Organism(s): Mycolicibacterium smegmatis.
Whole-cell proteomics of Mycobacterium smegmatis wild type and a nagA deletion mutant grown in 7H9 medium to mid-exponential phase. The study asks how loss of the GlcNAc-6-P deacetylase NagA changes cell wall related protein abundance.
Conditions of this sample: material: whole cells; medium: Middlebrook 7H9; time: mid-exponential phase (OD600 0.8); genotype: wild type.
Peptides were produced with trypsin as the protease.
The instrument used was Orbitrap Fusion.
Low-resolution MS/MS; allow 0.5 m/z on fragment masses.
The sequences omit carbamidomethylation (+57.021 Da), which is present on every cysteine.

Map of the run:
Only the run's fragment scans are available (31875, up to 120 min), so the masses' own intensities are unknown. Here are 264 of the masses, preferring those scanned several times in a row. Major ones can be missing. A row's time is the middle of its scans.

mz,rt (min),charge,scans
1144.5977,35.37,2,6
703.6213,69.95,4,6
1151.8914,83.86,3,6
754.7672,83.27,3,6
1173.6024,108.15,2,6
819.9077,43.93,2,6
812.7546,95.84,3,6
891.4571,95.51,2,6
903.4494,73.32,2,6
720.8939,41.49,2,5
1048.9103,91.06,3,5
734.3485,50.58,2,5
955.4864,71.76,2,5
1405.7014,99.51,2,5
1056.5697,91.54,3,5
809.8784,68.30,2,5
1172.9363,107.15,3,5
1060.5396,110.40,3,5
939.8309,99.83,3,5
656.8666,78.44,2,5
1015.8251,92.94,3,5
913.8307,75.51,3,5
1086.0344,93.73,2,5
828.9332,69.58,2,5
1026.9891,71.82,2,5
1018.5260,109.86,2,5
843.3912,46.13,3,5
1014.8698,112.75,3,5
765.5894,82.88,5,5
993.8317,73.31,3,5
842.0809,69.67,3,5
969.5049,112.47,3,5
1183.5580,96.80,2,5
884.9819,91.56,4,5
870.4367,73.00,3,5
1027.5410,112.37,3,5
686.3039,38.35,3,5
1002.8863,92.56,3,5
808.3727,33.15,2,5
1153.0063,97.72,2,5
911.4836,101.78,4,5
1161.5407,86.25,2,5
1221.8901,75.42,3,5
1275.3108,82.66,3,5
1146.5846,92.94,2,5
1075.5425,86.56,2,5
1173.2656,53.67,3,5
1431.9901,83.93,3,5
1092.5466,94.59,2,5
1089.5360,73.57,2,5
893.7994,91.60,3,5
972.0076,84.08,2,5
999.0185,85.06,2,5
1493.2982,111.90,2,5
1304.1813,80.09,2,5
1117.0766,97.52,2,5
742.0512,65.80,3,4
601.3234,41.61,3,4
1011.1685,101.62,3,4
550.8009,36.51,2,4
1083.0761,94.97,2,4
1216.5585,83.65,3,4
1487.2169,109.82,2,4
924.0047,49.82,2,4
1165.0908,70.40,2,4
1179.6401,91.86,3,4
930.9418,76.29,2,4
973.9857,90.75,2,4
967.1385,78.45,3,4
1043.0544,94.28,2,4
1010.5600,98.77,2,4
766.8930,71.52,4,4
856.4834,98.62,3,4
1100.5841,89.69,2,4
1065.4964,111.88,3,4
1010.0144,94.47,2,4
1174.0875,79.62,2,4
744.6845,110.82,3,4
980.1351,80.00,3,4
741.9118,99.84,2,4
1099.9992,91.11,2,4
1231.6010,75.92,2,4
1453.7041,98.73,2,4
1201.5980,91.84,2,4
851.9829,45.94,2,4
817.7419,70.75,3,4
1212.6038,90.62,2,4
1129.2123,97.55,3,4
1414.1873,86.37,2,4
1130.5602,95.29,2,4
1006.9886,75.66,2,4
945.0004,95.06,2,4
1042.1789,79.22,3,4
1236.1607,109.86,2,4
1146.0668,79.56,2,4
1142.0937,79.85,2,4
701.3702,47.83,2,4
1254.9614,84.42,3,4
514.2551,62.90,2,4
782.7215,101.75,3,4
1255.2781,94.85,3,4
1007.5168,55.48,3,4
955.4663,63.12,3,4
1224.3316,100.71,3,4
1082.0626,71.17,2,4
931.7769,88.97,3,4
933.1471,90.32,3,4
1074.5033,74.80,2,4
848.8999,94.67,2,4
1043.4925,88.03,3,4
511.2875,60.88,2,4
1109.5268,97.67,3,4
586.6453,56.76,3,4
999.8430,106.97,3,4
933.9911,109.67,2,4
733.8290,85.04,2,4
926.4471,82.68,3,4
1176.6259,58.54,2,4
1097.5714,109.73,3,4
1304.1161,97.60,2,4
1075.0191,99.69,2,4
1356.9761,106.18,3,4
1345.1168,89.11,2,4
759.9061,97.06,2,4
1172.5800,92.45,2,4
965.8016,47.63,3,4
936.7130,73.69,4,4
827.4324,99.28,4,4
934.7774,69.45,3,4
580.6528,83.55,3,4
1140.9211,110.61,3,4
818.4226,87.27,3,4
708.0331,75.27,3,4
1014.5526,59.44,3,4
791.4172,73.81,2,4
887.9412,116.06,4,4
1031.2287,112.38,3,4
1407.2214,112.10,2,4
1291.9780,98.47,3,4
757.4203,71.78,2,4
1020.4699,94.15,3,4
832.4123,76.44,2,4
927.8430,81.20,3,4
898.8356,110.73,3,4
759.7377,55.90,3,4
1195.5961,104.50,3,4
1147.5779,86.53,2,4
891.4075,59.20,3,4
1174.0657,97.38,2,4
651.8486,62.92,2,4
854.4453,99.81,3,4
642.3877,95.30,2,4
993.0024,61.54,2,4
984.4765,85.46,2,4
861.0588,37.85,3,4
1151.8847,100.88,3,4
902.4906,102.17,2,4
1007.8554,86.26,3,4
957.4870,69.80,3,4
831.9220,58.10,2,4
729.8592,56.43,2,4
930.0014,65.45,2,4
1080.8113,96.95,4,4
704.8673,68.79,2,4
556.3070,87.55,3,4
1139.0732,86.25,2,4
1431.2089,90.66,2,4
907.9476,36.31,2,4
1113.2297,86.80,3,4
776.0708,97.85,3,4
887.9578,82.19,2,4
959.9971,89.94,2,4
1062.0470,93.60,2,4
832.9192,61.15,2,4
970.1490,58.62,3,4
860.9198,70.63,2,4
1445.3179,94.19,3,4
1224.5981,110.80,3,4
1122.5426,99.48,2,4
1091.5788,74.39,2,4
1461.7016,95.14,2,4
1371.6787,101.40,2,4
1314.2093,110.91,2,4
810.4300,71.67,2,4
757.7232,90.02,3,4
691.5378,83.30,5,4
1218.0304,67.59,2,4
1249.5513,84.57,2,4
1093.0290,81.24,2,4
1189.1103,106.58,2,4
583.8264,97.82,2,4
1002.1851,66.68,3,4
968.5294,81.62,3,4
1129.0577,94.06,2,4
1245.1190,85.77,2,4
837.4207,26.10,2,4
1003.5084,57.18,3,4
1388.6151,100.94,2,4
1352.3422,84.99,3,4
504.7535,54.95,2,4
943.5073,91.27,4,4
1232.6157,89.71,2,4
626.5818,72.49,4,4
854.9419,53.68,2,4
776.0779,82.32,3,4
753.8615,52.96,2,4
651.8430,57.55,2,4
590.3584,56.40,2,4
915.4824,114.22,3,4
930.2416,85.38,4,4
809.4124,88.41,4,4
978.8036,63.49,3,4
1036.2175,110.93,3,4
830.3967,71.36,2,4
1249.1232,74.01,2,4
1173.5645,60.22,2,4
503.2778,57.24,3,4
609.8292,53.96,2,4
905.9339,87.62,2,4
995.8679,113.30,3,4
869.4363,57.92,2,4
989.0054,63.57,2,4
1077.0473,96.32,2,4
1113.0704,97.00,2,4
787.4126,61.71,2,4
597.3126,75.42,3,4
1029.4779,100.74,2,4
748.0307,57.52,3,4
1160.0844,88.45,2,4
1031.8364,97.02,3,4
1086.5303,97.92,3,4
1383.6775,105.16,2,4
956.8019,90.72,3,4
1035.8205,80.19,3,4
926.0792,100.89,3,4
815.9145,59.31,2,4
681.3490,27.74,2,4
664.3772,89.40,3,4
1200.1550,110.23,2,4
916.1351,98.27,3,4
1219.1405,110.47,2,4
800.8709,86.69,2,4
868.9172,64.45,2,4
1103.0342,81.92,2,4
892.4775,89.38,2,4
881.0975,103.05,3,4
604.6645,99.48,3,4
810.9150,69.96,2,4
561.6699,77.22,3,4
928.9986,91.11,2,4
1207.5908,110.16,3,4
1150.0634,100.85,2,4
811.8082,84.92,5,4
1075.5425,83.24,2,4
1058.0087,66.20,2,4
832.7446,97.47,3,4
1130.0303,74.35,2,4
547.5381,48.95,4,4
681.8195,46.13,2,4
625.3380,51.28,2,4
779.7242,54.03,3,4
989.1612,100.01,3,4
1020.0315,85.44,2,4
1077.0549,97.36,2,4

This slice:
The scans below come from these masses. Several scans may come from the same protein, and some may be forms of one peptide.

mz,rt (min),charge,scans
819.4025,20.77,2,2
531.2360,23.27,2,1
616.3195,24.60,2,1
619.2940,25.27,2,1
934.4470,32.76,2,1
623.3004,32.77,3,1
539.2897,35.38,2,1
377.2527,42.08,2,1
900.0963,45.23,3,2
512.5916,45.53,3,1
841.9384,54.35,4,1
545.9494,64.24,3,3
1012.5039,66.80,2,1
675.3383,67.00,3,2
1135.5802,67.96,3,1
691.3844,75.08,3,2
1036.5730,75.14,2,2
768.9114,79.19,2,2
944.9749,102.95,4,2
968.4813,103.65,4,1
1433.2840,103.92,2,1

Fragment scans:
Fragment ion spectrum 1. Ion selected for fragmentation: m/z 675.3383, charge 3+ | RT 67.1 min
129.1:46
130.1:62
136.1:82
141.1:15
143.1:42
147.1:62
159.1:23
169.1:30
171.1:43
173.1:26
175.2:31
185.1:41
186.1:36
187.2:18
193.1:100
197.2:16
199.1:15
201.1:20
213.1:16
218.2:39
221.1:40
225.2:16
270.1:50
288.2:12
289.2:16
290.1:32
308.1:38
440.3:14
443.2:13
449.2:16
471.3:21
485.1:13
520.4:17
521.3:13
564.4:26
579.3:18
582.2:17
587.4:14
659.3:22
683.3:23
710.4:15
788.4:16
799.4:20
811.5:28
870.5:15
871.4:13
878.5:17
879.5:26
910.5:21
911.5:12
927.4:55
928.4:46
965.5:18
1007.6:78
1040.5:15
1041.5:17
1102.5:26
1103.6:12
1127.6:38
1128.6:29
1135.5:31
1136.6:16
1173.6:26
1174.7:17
Best match: GLVVSSDDDEPVTMYLRK (near certain)
From: DNA-directed RNA polymerase subunit alpha (rpoA, A0QSL8)
Interpreted peaks:
147.1	y1
579.3	y4
290.1	y4^2
710.4	y5
811.5	y6
910.5	y7
1007.6	y8
927.4	y16^2
171.1	b2
270.1	b3
129.1	y1-H2O
143.1	a2
136.1	imm Y
911.5	y7 13C

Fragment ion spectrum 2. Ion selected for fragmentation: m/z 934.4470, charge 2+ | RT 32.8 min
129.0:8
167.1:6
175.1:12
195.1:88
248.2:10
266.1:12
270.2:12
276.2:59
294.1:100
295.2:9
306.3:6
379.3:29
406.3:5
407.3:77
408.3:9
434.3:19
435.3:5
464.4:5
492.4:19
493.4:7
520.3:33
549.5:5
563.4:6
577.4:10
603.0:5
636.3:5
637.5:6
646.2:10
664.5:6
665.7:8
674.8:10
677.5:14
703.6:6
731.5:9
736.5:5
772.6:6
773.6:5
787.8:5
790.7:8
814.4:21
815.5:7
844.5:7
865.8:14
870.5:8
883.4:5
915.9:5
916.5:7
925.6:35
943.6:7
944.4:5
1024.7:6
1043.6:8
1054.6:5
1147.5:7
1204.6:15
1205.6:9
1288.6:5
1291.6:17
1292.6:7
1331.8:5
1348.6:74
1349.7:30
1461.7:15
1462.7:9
Best match: HGVILGSGGFEHNEQMR (near certain)
From: 3-oxosteroid 1-dehydrogenase (ksdD, A0R4S9)
Interpreted peaks:
175.1	y1
306.3	y2
434.3	y3
563.4	y4
677.5	y5
814.4	y6
943.6	y7
1147.5	y9
1204.6	y10
603.0	y10^2
1291.6	y11
1348.6	y12
674.8	y12^2
1461.7	y13
731.5	y13^2
865.8	y16^2
195.1	b2
294.1	b3
407.3	b4
520.3	b5
577.4	b6
664.5	b7
1054.6	b11
276.2	b3-H2O
1288.6	b13-NH3
167.1	a2
266.1	a3
379.3	a4
492.4	a5
549.5	a6
646.2	y11^2 or b7-H2O
925.6	precursor-H2O^2
408.3	b4 13C
435.3	y3 13C
815.5	y6 13C
944.4	y7 13C
1205.6	y10 13C
1292.6	y11 13C
1349.7	y12 13C
1462.7	y13 13C

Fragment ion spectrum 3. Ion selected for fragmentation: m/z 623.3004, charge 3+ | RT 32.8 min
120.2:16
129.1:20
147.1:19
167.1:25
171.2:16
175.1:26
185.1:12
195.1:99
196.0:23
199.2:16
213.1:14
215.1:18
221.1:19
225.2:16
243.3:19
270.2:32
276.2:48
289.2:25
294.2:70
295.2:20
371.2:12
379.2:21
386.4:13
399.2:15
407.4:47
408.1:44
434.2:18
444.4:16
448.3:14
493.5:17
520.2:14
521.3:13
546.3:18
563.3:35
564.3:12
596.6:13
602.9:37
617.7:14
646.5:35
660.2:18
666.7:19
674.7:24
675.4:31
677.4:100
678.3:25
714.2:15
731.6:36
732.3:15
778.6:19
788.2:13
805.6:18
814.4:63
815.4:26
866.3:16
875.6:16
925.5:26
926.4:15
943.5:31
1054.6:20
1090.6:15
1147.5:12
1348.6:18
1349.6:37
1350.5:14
The same neutral mass as scan 2, at another charge and at about the same time. Recurring here: scan 2's y6, y7, y9, y10^2, y12, y12^2, y13^2 and y16^2.
Best match: HGVILGSGGFEHNEQMR (near certain)
From: 3-oxosteroid 1-dehydrogenase (ksdD, A0R4S9)
Interpreted peaks:
175.1	y1
434.2	y3
563.3	y4
677.4	y5
814.4	y6
943.5	y7
1090.6	y8
1147.5	y9
602.9	y10^2
646.5	y11^2
1348.6	y12
674.7	y12^2
731.6	y13^2
788.2	y14^2
866.3	y16^2
195.1	b2
294.2	b3
407.4	b4
778.6	b9
1054.6	b11
596.6	b12^2
276.2	b3-H2O
167.1	a2
289.2	y2-NH3 or b6^2
925.5	b10 or y7-H2O
617.7	precursor-H2O^3
120.2	imm F
564.3	y4 13C
678.3	y5 13C
815.4	y6 13C

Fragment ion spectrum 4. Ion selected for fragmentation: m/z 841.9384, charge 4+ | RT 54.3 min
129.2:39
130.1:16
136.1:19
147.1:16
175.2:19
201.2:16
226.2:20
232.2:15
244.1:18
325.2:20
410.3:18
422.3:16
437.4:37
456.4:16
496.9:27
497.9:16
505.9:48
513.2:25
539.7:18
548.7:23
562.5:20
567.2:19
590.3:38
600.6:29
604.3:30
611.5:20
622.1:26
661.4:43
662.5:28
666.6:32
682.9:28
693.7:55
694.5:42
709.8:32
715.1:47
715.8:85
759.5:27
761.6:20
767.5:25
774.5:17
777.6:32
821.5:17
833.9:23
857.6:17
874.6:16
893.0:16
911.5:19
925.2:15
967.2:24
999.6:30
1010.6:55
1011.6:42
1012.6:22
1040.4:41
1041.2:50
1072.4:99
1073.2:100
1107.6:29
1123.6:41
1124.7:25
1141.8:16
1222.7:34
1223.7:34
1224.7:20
Best match: KQGPGVVTAGDIVPPAGVTVHNPDM(ox)HIATLNDK (very likely)
From: DNA-directed RNA polymerase subunit alpha (rpoA, A0QSL8)
Interpreted peaks:
147.1	y1
590.3	y5
661.4	y6
774.5	y7
456.4	y8^2
761.6	y13^2
682.9	y19^3
1072.4	y20^2
715.1	y20^3
567.2	b6
767.5	b8
1010.6	b11
505.9	b11^2
1123.6	b12
562.5	b12^2
1222.7	b13
244.1	y2-H2O
821.5	b9-NH3
129.2	y1-H2O or b2^2
1011.6	b11 13C
1124.7	b12 13C

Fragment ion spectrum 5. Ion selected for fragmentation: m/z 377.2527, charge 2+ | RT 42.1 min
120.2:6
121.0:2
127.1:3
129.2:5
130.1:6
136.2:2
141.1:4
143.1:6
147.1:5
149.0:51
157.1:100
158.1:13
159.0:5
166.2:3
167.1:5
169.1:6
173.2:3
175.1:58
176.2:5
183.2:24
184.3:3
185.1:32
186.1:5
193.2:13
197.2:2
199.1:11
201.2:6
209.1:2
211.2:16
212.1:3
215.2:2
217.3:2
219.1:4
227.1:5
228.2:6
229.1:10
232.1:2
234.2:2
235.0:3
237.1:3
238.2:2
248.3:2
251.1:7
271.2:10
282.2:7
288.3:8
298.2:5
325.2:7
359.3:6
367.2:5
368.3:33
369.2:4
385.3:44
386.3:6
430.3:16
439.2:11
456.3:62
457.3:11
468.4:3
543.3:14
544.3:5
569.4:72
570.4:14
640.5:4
Best match: ALIAPLR (near certain)
From: 3-oxosteroid 1-dehydrogenase (ksdD, A0R4S9)
Interpreted peaks:
175.1	y1
288.3	y2
385.3	y3
456.3	y4
569.4	y5
185.1	b2
298.2	b3
271.2	y2-NH3
367.2	y3-H2O
439.2	y4-NH3
167.1	b2-H2O
157.1	a2 or y1-H2O
368.3	precursor-H2O^2
386.3	y3 13C
457.3	y4 13C
570.4	y5 13C

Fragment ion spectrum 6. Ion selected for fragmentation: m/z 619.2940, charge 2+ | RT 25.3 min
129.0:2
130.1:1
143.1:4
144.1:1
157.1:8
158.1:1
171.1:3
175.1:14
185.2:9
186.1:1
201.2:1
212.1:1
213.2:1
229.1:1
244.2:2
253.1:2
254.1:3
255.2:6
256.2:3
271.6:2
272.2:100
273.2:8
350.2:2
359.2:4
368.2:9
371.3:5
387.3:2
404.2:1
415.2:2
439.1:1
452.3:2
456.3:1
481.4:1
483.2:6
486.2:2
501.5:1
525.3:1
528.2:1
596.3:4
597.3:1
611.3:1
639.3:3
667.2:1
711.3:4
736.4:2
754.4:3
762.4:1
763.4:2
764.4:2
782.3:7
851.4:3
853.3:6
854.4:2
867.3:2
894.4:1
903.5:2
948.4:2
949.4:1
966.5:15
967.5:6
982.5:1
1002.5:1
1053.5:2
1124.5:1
Best match: IAADLDHDDPR (near certain)
From: Ectoine hydroxylase (MSMEI_3808, I7GAT4)
Interpreted peaks:
175.1	y1
272.2	y2
387.3	y3
639.3	y5
754.4	y6
1053.5	y9
185.2	b2
256.2	b3
371.3	b4
851.4	b8
966.5	b9
254.1	y2-H2O
255.2	y2-NH3
948.4	b9-H2O
949.4	b9-H2O 13C
967.5	b9 13C

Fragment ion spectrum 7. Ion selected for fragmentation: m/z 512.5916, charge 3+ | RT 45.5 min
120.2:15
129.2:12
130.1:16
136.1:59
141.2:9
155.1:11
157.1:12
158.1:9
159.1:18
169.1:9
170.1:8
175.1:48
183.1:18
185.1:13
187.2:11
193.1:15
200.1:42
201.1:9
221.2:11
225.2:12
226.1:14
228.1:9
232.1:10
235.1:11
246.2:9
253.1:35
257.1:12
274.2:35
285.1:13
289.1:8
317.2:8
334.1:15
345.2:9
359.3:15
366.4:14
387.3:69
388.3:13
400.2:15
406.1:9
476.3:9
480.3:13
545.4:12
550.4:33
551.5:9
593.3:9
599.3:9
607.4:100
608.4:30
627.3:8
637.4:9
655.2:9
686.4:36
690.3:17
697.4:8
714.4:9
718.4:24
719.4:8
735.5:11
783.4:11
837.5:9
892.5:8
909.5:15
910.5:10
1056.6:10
Best match: NLDHFSSQGYLVR (near certain)
From: Ectoine hydroxylase (MSMEI_3808, I7GAT4)
Interpreted peaks:
175.1	y1
274.2	y2
387.3	y3
550.4	y4
607.4	y5
735.5	y6
909.5	y8
1056.6	y9
655.2	y11^2
228.1	b2
480.3	b4
627.3	b5
714.4	b6
157.1	y1-H2O
892.5	y8-NH3
783.4	b7-H2O
200.1	a2
599.3	a5
120.2	imm F
136.1	imm Y
388.3	y3 13C
551.5	y4 13C
608.4	y5 13C
910.5	y8 13C

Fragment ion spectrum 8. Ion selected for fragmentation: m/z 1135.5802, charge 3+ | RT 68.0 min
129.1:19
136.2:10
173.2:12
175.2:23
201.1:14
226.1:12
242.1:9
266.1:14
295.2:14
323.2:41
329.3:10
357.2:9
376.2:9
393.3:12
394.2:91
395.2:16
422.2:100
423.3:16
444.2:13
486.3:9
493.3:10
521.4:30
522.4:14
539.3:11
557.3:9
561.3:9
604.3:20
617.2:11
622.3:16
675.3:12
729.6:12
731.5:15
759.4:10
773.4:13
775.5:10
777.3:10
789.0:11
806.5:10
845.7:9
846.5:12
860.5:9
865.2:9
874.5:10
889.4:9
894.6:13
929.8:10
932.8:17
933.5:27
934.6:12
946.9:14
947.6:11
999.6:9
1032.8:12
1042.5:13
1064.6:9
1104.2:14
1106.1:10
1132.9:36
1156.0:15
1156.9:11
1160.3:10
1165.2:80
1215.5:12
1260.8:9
Best match: (pyro)-QGPGVVTAGDIVPPAGVTVHNPDM(ox)HIATLNDKGK (very likely)
From: DNA-directed RNA polymerase subunit alpha (rpoA, A0QSL8)
Interpreted peaks:
561.3	y5
775.5	y7
846.5	y8
266.1	b3
323.2	b4
422.2	b5
521.4	b6
622.3	b7
129.1	y1-H2O
604.3	b7-H2O
675.3	b8-H2O
394.2	a5
493.3	a6
423.3	b5 13C
522.4	b6 13C

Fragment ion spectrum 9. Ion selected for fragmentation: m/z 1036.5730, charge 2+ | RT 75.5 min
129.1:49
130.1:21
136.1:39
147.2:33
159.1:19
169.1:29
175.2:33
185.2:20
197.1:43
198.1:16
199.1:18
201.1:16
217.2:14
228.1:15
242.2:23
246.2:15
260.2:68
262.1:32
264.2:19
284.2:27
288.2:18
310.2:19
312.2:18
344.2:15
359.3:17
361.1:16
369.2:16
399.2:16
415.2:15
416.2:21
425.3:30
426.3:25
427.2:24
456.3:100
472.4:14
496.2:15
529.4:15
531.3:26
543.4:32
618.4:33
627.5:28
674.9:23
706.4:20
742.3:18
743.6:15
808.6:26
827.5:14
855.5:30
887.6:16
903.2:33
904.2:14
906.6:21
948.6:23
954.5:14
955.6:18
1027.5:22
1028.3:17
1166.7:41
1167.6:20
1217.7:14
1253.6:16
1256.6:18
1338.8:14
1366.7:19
Best match: ASGAEIGRIPVDSIYSPVLK (near certain)
From: DNA-directed RNA polymerase subunit alpha (rpoA, A0QSL8)
Interpreted peaks:
147.2	y1
260.2	y2
359.3	y3
456.3	y4
543.4	y5
706.4	y6
906.6	y8
1217.7	y11
159.1	b2
416.2	b5
529.4	b6
742.3	b8
855.5	b9
1166.7	b12
1253.6	b13
627.5	b13^2
1366.7	b14
129.1	y1-H2O
242.2	y2-H2O
827.5	a9
1338.8	a14
1027.5	precursor-H2O^2
136.1	imm Y
1167.6	b12 13C

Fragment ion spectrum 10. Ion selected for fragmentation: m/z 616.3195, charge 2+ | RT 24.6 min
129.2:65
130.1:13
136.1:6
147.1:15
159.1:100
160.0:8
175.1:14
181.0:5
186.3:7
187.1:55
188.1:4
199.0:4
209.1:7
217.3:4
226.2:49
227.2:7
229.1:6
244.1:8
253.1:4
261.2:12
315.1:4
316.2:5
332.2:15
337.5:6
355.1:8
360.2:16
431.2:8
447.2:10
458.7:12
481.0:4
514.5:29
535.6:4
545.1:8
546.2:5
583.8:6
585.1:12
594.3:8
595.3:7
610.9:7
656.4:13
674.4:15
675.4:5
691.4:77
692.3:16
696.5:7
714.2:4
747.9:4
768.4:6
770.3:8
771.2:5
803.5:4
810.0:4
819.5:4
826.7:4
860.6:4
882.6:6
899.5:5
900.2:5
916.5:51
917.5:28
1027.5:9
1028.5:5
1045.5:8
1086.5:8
Best match: SVEPKPFDANK (near certain)
From: 3-oxosteroid 1-dehydrogenase (ksdD, A0R4S9)
Interpreted peaks:
147.1	y1
261.2	y2
332.2	y3
447.2	y4
594.3	y5
691.4	y6
819.5	y7
916.5	y8
458.7	y8^2
1045.5	y9
187.1	b2
316.2	b3
129.2	y1-H2O
244.1	y2-NH3
315.1	y3-NH3
674.4	y6-NH3
899.5	y8-NH3
1027.5	y9-H2O
514.5	y9-H2O^2
768.4	b7-NH3
882.6	b8-H2O
159.1	a2
675.4	y6-NH3 13C
692.3	y6 13C
917.5	y8 13C

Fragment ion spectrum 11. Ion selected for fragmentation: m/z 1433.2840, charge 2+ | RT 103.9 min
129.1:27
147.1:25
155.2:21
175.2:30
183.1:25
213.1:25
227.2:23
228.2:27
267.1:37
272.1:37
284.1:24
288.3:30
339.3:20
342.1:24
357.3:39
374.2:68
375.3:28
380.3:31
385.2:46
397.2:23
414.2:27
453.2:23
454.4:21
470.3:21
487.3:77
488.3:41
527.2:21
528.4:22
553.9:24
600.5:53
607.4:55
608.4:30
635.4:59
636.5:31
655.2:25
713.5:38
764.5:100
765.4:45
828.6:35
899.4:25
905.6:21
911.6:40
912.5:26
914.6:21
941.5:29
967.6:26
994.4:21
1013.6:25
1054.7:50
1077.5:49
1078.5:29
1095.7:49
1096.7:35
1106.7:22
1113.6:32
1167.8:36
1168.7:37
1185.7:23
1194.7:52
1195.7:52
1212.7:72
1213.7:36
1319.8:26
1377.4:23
Best match: IDGVLHEFTTVPGVKEDVTDIILNLK (very likely)
From: DNA-directed RNA polymerase subunit alpha (rpoA, A0QSL8)
Interpreted peaks:
147.1	y1
374.2	y3
487.3	y4
600.5	y5
713.5	y6
828.6	y7
385.2	b4
635.4	b6
764.5	b7
911.6	b8
1113.6	b10
1212.7	b11
129.1	y1-H2O
994.4	b9-H2O
1095.7	b10-H2O
1194.7	b11-H2O
357.3	a4 or y3-NH3
470.3	a5 or y4-NH3
636.5	b6 13C
765.4	b7 13C
912.5	b8 13C
1096.7	b10-H2O 13C
1213.7	b11 13C

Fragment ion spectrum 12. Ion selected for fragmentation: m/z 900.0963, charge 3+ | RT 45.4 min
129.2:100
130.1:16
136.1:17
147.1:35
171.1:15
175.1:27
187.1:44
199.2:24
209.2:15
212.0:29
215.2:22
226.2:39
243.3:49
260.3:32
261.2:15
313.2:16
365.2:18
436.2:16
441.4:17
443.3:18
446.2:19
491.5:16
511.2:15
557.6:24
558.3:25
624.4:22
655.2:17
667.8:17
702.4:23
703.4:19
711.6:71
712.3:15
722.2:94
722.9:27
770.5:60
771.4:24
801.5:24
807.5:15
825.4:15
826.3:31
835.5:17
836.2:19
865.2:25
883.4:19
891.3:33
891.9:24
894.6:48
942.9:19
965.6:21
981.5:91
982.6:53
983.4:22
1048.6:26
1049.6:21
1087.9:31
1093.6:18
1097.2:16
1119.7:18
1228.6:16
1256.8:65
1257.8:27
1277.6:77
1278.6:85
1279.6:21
Best match: GESAYDRYYGDPTNKPNPNLGEIK (very likely)
From: 3-oxosteroid 1-dehydrogenase (ksdD, A0R4S9)
Interpreted peaks:
147.1	y1
260.3	y2
446.2	y4
770.5	y7
981.5	y9
491.5	y9^2
711.6	y13^2
1256.8	y22^2
187.1	b2
1277.6	b11
129.2	y1-H2O
702.4	y13-H2O^2
136.1	imm Y
771.4	y7 13C
982.6	y9 13C

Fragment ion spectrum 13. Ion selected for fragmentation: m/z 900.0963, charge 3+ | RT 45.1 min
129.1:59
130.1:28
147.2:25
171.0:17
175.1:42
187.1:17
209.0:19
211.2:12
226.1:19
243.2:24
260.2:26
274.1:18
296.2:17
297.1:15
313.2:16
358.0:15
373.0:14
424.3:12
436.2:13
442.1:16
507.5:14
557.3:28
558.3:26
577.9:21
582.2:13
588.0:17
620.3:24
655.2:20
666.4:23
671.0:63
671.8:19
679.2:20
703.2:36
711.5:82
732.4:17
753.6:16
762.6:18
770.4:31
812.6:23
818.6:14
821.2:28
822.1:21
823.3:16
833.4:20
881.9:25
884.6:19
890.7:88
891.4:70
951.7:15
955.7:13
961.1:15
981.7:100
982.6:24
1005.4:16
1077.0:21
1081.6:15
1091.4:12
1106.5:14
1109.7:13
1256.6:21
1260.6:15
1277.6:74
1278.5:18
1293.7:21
Same precursor as scan 12 and at about the same time. Shared peaks include scan 12's b2, b11, y1, y2, y7, y9, y13^2 and y22^2.
Best match: GESAYDRYYGDPTNKPNPNLGEIK (very likely)
From: 3-oxosteroid 1-dehydrogenase (ksdD, A0R4S9)
Interpreted peaks:
147.2	y1
260.2	y2
770.4	y7
884.6	y8
981.7	y9
1109.7	y10
711.5	y13^2
1256.6	y22^2
187.1	b2
274.1	b3
1277.6	b11
129.1	y1-H2O
243.2	y2-NH3
1260.6	b11-NH3
982.6	y9 13C
1278.5	b11 13C

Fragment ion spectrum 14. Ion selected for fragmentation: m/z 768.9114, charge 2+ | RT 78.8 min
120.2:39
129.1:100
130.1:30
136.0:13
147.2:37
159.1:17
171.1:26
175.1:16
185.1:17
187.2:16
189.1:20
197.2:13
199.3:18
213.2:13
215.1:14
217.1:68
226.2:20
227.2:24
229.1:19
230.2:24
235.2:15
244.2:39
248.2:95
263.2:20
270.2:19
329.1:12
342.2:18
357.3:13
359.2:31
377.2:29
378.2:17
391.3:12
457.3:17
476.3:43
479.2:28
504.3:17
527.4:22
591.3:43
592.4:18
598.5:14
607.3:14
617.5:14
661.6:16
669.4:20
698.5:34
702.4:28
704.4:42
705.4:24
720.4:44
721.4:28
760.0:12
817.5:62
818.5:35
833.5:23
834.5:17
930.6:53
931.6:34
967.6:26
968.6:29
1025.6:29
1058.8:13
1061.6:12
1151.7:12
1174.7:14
Best match: TDFDKLIIDVETK (near certain)
From: DNA-directed RNA polymerase subunit alpha (rpoA, A0QSL8)
Interpreted peaks:
147.2	y1
248.2	y2
377.2	y3
476.3	y4
591.3	y5
704.4	y6
817.5	y7
930.6	y8
1058.8	y9
217.1	b2
479.2	b4
607.3	b5
720.4	b6
833.5	b7
1061.6	b9
129.1	y1-H2O
230.2	y2-H2O
359.2	y3-H2O
702.4	b6-H2O
189.1	a2
760.0	precursor-H2O^2
120.2	imm F
592.4	y5 13C
705.4	y6 13C
818.5	y7 13C
931.6	y8 13C

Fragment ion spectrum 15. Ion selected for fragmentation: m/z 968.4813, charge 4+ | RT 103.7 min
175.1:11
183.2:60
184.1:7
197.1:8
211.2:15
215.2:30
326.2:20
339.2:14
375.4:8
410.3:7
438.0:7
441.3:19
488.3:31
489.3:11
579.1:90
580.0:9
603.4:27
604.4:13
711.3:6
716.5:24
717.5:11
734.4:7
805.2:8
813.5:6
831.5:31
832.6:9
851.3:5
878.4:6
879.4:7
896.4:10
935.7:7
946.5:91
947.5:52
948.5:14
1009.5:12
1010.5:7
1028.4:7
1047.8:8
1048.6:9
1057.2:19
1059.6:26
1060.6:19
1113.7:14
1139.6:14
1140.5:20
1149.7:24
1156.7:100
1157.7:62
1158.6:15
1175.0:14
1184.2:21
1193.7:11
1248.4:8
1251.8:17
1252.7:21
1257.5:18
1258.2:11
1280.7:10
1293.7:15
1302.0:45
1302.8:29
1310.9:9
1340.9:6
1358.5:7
Best match: ELNADSEHIEIGPSPAEADHIASFALPIDDLDLTVR (near certain)
From: DNA-directed RNA polymerase subunit alpha (rpoA, A0QSL8)
Interpreted peaks:
175.1	y1
375.4	y3
488.3	y4
603.4	y5
716.5	y6
831.5	y7
946.5	y8
1059.6	y9
1156.7	y10
579.1	y10^2
1340.9	y12
1310.9	y25^2
896.4	b8
1009.5	b9
1057.2	b20^2
1113.7	b21^2
1302.0	b25^2
813.5	y7-H2O
1139.6	y10-NH3
1252.7	y11-NH3
339.2	b3-H2O
410.3	b4-H2O
878.4	b8-H2O
879.4	b8-NH3
215.2	a2
1251.8	y11-H2O or b11
489.3	y4 13C
604.4	y5 13C
717.5	y6 13C
832.6	y7 13C
947.5	y8 13C
1010.5	b9 13C
1060.6	y9 13C
1157.7	y10 13C

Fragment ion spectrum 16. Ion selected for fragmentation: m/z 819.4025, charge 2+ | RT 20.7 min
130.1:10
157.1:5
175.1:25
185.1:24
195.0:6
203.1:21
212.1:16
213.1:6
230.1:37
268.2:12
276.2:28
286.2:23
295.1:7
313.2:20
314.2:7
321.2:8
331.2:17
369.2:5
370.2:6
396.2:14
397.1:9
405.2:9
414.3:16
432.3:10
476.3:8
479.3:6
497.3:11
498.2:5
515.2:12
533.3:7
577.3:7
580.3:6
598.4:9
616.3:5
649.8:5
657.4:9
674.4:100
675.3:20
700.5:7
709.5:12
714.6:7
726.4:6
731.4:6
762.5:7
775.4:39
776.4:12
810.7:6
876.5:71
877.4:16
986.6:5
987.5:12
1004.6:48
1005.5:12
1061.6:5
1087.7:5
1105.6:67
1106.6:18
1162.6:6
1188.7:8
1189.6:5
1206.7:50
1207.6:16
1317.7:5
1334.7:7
Best match: TTTQTTQTTPTAETR (near certain)
From: Ectoine hydroxylase (MSMEI_3808, I7GAT4)
Interpreted peaks:
405.2	y3
476.3	y4
577.3	y5
674.4	y6
775.4	y7
876.5	y8
1004.6	y9
1105.6	y10
1206.7	y11
203.1	b2
432.3	b4
533.3	b5
762.5	b7
1061.6	b10
1162.6	b11
157.1	y1-H2O
657.4	y6-NH3
986.6	y9-H2O
987.5	y9-NH3
1087.7	y10-H2O
1188.7	y11-H2O
1317.7	y12-NH3
709.5	y13-H2O^2
185.1	b2-H2O
286.2	b3-H2O
414.3	b4-H2O
515.2	b5-H2O
616.3	b6-H2O
175.1	y1 or a2
276.2	y2 or a3
675.3	y6 13C
776.4	y7 13C
877.4	y8 13C
1005.5	y9 13C
1106.6	y10 13C
1207.6	y11 13C

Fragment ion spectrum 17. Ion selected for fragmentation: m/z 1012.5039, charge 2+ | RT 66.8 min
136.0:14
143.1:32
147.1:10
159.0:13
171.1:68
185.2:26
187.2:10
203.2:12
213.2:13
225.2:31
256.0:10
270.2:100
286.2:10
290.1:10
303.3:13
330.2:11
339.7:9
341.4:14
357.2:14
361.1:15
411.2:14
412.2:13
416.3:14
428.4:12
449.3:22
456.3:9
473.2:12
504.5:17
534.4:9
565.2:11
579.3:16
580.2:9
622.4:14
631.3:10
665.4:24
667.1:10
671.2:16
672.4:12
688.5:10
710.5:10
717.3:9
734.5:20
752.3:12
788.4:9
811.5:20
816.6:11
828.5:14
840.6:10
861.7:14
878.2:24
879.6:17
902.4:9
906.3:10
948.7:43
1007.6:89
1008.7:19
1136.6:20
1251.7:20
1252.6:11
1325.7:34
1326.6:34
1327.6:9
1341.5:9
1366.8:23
The same neutral mass as scan 1, at another charge and at about the same time. Recurring here: scan 1's b2, b3, y1, y4, y5, y6 and y8.
Best match: GLVVSSDDDEPVTMYLRK (near certain)
From: DNA-directed RNA polymerase subunit alpha (rpoA, A0QSL8)
Interpreted peaks:
147.1	y1
303.3	y2
416.3	y3
579.3	y4
710.5	y5
811.5	y6
1007.6	y8
1136.6	y9
1251.7	y10
1366.8	y11
828.5	y14^2
878.2	y15^2
171.1	b2
270.2	b3
456.3	b5
286.2	y2-NH3
143.1	a2
428.4	a5
136.0	imm Y
1008.7	y8 13C
1252.6	y10 13C

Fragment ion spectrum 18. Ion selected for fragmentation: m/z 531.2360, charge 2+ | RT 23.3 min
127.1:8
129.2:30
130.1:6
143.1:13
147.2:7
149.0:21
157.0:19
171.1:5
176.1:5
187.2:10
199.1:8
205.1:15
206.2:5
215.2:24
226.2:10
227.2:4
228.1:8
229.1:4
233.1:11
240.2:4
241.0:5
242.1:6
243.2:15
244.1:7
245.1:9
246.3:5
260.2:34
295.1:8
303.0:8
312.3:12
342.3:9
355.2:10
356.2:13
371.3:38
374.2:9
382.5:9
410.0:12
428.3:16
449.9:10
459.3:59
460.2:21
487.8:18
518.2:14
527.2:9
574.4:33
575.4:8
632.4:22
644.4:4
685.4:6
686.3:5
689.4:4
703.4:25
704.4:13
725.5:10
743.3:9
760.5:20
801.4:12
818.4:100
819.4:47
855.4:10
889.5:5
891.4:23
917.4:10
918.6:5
Best match: SGVDEDFHR (near certain)
From: 3-oxosteroid 1-dehydrogenase (ksdD, A0R4S9)
Interpreted peaks:
312.3	y2
459.3	y3
574.4	y4
703.4	y5
818.4	y6
410.0	y6^2
917.4	y7
487.8	y8^2
244.1	b3
685.4	y5-H2O
127.1	b2-H2O
226.2	b3-H2O
460.2	y3 13C
575.4	y4 13C
704.4	y5 13C
819.4	y6 13C
918.6	y7 13C

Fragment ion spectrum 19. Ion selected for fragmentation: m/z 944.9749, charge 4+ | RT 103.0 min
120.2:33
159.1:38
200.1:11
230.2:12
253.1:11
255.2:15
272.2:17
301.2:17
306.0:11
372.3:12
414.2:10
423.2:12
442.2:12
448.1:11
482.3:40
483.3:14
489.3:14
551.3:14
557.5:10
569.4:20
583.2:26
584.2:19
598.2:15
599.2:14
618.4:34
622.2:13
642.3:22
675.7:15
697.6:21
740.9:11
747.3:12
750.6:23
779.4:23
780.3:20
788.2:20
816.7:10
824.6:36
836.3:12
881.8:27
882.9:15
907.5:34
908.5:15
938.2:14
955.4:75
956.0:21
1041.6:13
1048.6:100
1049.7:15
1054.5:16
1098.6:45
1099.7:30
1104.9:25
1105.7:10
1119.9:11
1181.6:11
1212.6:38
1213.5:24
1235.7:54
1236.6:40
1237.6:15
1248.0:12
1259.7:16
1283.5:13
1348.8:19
Best match: AVDHAGIDQFTGAAGSALWFDANLLHGSGSNITPLPR (near certain)
From: Ectoine hydroxylase (MSMEI_3808, I7GAT4)
Interpreted peaks:
272.2	y2
482.3	y4
1041.6	y10
1098.6	y11
1235.7	y12
618.4	y12^2
1348.8	y13
955.4	y18^2
1104.9	y20^2
1248.0	y24^2
423.2	b4
551.3	b6
779.4	b8
907.5	b9
1054.5	b10
1212.6	b12
642.3	b13^2
255.2	y2-NH3
1283.5	y25^2 or b13
120.2	imm F
159.1	imm W
483.3	y4 13C
908.5	b9 13C
1099.7	y11 13C
1213.5	b12 13C
1236.6	y12 13C

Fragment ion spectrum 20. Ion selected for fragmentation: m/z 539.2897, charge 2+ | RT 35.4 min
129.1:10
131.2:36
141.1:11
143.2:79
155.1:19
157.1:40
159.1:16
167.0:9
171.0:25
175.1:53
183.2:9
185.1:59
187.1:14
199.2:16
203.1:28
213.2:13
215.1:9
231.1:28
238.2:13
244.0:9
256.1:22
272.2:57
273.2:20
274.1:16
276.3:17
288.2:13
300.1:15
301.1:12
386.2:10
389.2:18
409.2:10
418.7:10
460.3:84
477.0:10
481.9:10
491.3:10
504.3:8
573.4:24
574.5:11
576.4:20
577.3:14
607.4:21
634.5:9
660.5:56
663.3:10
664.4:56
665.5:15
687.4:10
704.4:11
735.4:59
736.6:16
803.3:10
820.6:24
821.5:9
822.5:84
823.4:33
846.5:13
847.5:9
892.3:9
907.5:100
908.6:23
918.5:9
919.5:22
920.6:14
Best match: AVSCSIALTR (near certain)
From: Ectoine hydroxylase (MSMEI_3808, I7GAT4)
Interpreted peaks:
175.1	y1
276.3	y2
389.2	y3
460.3	y4
573.4	y5
660.5	y6
820.6	y7
907.5	y8
171.0	b2
157.1	y1-H2O
143.2	a2
574.5	y5 13C
821.5	y7 13C
908.6	y8 13C

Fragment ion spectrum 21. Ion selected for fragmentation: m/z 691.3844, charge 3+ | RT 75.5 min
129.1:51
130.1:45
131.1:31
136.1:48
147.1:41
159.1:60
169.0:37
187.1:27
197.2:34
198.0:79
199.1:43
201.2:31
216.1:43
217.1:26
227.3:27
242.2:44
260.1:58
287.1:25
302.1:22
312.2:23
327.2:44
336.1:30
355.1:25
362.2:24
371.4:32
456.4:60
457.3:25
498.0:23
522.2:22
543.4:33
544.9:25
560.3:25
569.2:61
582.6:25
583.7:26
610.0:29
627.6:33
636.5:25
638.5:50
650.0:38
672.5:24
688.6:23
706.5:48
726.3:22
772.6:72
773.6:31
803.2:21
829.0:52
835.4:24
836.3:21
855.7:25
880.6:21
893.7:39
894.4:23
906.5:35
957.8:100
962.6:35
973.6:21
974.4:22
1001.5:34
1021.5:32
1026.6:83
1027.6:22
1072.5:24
The same neutral mass as scan 9, in a different charge state and at about the same time. Recurring here: scan 9's b2, b13^2, y1, y2, y4, y5, y6 and y8.
Best match: ASGAEIGRIPVDSIYSPVLK (near certain)
From: DNA-directed RNA polymerase subunit alpha (rpoA, A0QSL8)
Interpreted peaks:
147.1	y1
260.1	y2
456.4	y4
543.4	y5
706.5	y6
906.5	y8
1021.5	y9
772.6	y14^2
829.0	y15^2
893.7	y16^2
957.8	y18^2
1001.5	y19^2
159.1	b2
216.1	b3
287.1	b4
583.7	b12^2
627.6	b13^2
129.1	y1-H2O
242.2	y2-H2O
198.0	b3-H2O
136.1	imm Y
457.3	y4 13C

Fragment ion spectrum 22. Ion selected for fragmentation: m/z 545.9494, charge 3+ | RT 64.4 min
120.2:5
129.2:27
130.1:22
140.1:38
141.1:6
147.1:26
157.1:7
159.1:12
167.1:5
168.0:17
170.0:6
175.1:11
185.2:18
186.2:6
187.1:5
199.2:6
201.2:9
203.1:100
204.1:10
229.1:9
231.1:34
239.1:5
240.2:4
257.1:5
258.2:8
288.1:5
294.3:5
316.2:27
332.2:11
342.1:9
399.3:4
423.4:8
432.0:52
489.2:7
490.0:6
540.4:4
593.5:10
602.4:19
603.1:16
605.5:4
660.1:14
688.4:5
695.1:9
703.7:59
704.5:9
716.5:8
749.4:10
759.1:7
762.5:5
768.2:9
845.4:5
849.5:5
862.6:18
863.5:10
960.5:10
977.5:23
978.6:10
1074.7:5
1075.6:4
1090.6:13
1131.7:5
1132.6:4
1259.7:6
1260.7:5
Best match: TESDLLDIRNFGQK (near certain)
From: DNA-directed RNA polymerase subunit alpha (rpoA, A0QSL8)
Interpreted peaks:
147.1	y1
332.2	y3
749.4	y6
862.6	y7
432.0	y7^2
977.5	y8
489.2	y8^2
1090.6	y9
602.4	y10^2
660.1	y11^2
703.7	y12^2
768.2	y13^2
231.1	b2
129.2	y1-H2O
257.1	y2-H2O
258.2	y2-NH3
960.5	y8-NH3
759.1	y13-H2O^2
203.1	a2
593.5	y10-H2O^2 or y5
120.2	imm F
863.5	y7 13C
978.6	y8 13C

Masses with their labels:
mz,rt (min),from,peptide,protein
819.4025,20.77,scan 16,TTTQTTQTTPTAETR,Ectoine hydroxylase (I7GAT4)
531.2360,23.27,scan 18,SGVDEDFHR,ksdD
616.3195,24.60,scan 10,SVEPKPFDANK,ksdD
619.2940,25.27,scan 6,IAADLDHDDPR,Ectoine hydroxylase (I7GAT4)
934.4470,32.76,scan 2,HGVILGSGGFEHNEQMR,ksdD
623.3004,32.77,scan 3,HGVILGSGGFEHNEQMR,ksdD
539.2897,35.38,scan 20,AVSCSIALTR,Ectoine hydroxylase (I7GAT4)
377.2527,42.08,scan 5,ALIAPLR,ksdD
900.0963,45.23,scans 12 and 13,GESAYDRYYGDPTNKPNPNLGEIK,ksdD
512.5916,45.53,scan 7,NLDHFSSQGYLVR,Ectoine hydroxylase (I7GAT4)
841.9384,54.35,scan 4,KQGPGVVTAGDIVPPAGVTVHNPDM(ox)HIATLNDK,rpoA
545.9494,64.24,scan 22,TESDLLDIRNFGQK,rpoA
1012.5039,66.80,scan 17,GLVVSSDDDEPVTMYLRK,rpoA
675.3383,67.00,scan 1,GLVVSSDDDEPVTMYLRK,rpoA
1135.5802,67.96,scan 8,(pyro)-QGPGVVTAGDIVPPAGVTVHNPDM(ox)HIATLNDKGK,rpoA
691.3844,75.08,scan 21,ASGAEIGRIPVDSIYSPVLK,rpoA
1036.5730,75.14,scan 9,ASGAEIGRIPVDSIYSPVLK,rpoA
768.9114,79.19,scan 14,TDFDKLIIDVETK,rpoA
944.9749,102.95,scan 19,AVDHAGIDQFTGAAGSALWFDANLLHGSGSNITPLPR,Ectoine hydroxylase (I7GAT4)
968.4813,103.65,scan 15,ELNADSEHIEIGPSPAEADHIASFALPIDDLDLTVR,rpoA
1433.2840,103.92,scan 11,IDGVLHEFTTVPGVKEDVTDIILNLK,rpoA

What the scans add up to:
- Scans 1, 4, 8, 9, 11, 14, 15, 17, 21 and 22: 8 peptides of DNA-directed RNA polymerase subunit alpha (rpoA, A0QSL8). These scans cover residues 56-133, 154-173, 187-199, 224-259 and 279-292 of its 350 residues.
- Scans 2, 3, 5, 10, 12, 13 and 18: 5 peptides of 3-oxosteroid 1-dehydrogenase (ksdD, A0R4S9). These scans cover residues 135-145, 210-216, 265-281 and 452-484 of its 569 residues.
- Scans 6, 7, 16, 19 and 20: 5 peptides of Ectoine hydroxylase (MSMEI_3808, I7GAT4). These scans cover residues 2-16, 51-63, 82-92, 173-182 and 232-268 of its 305 residues.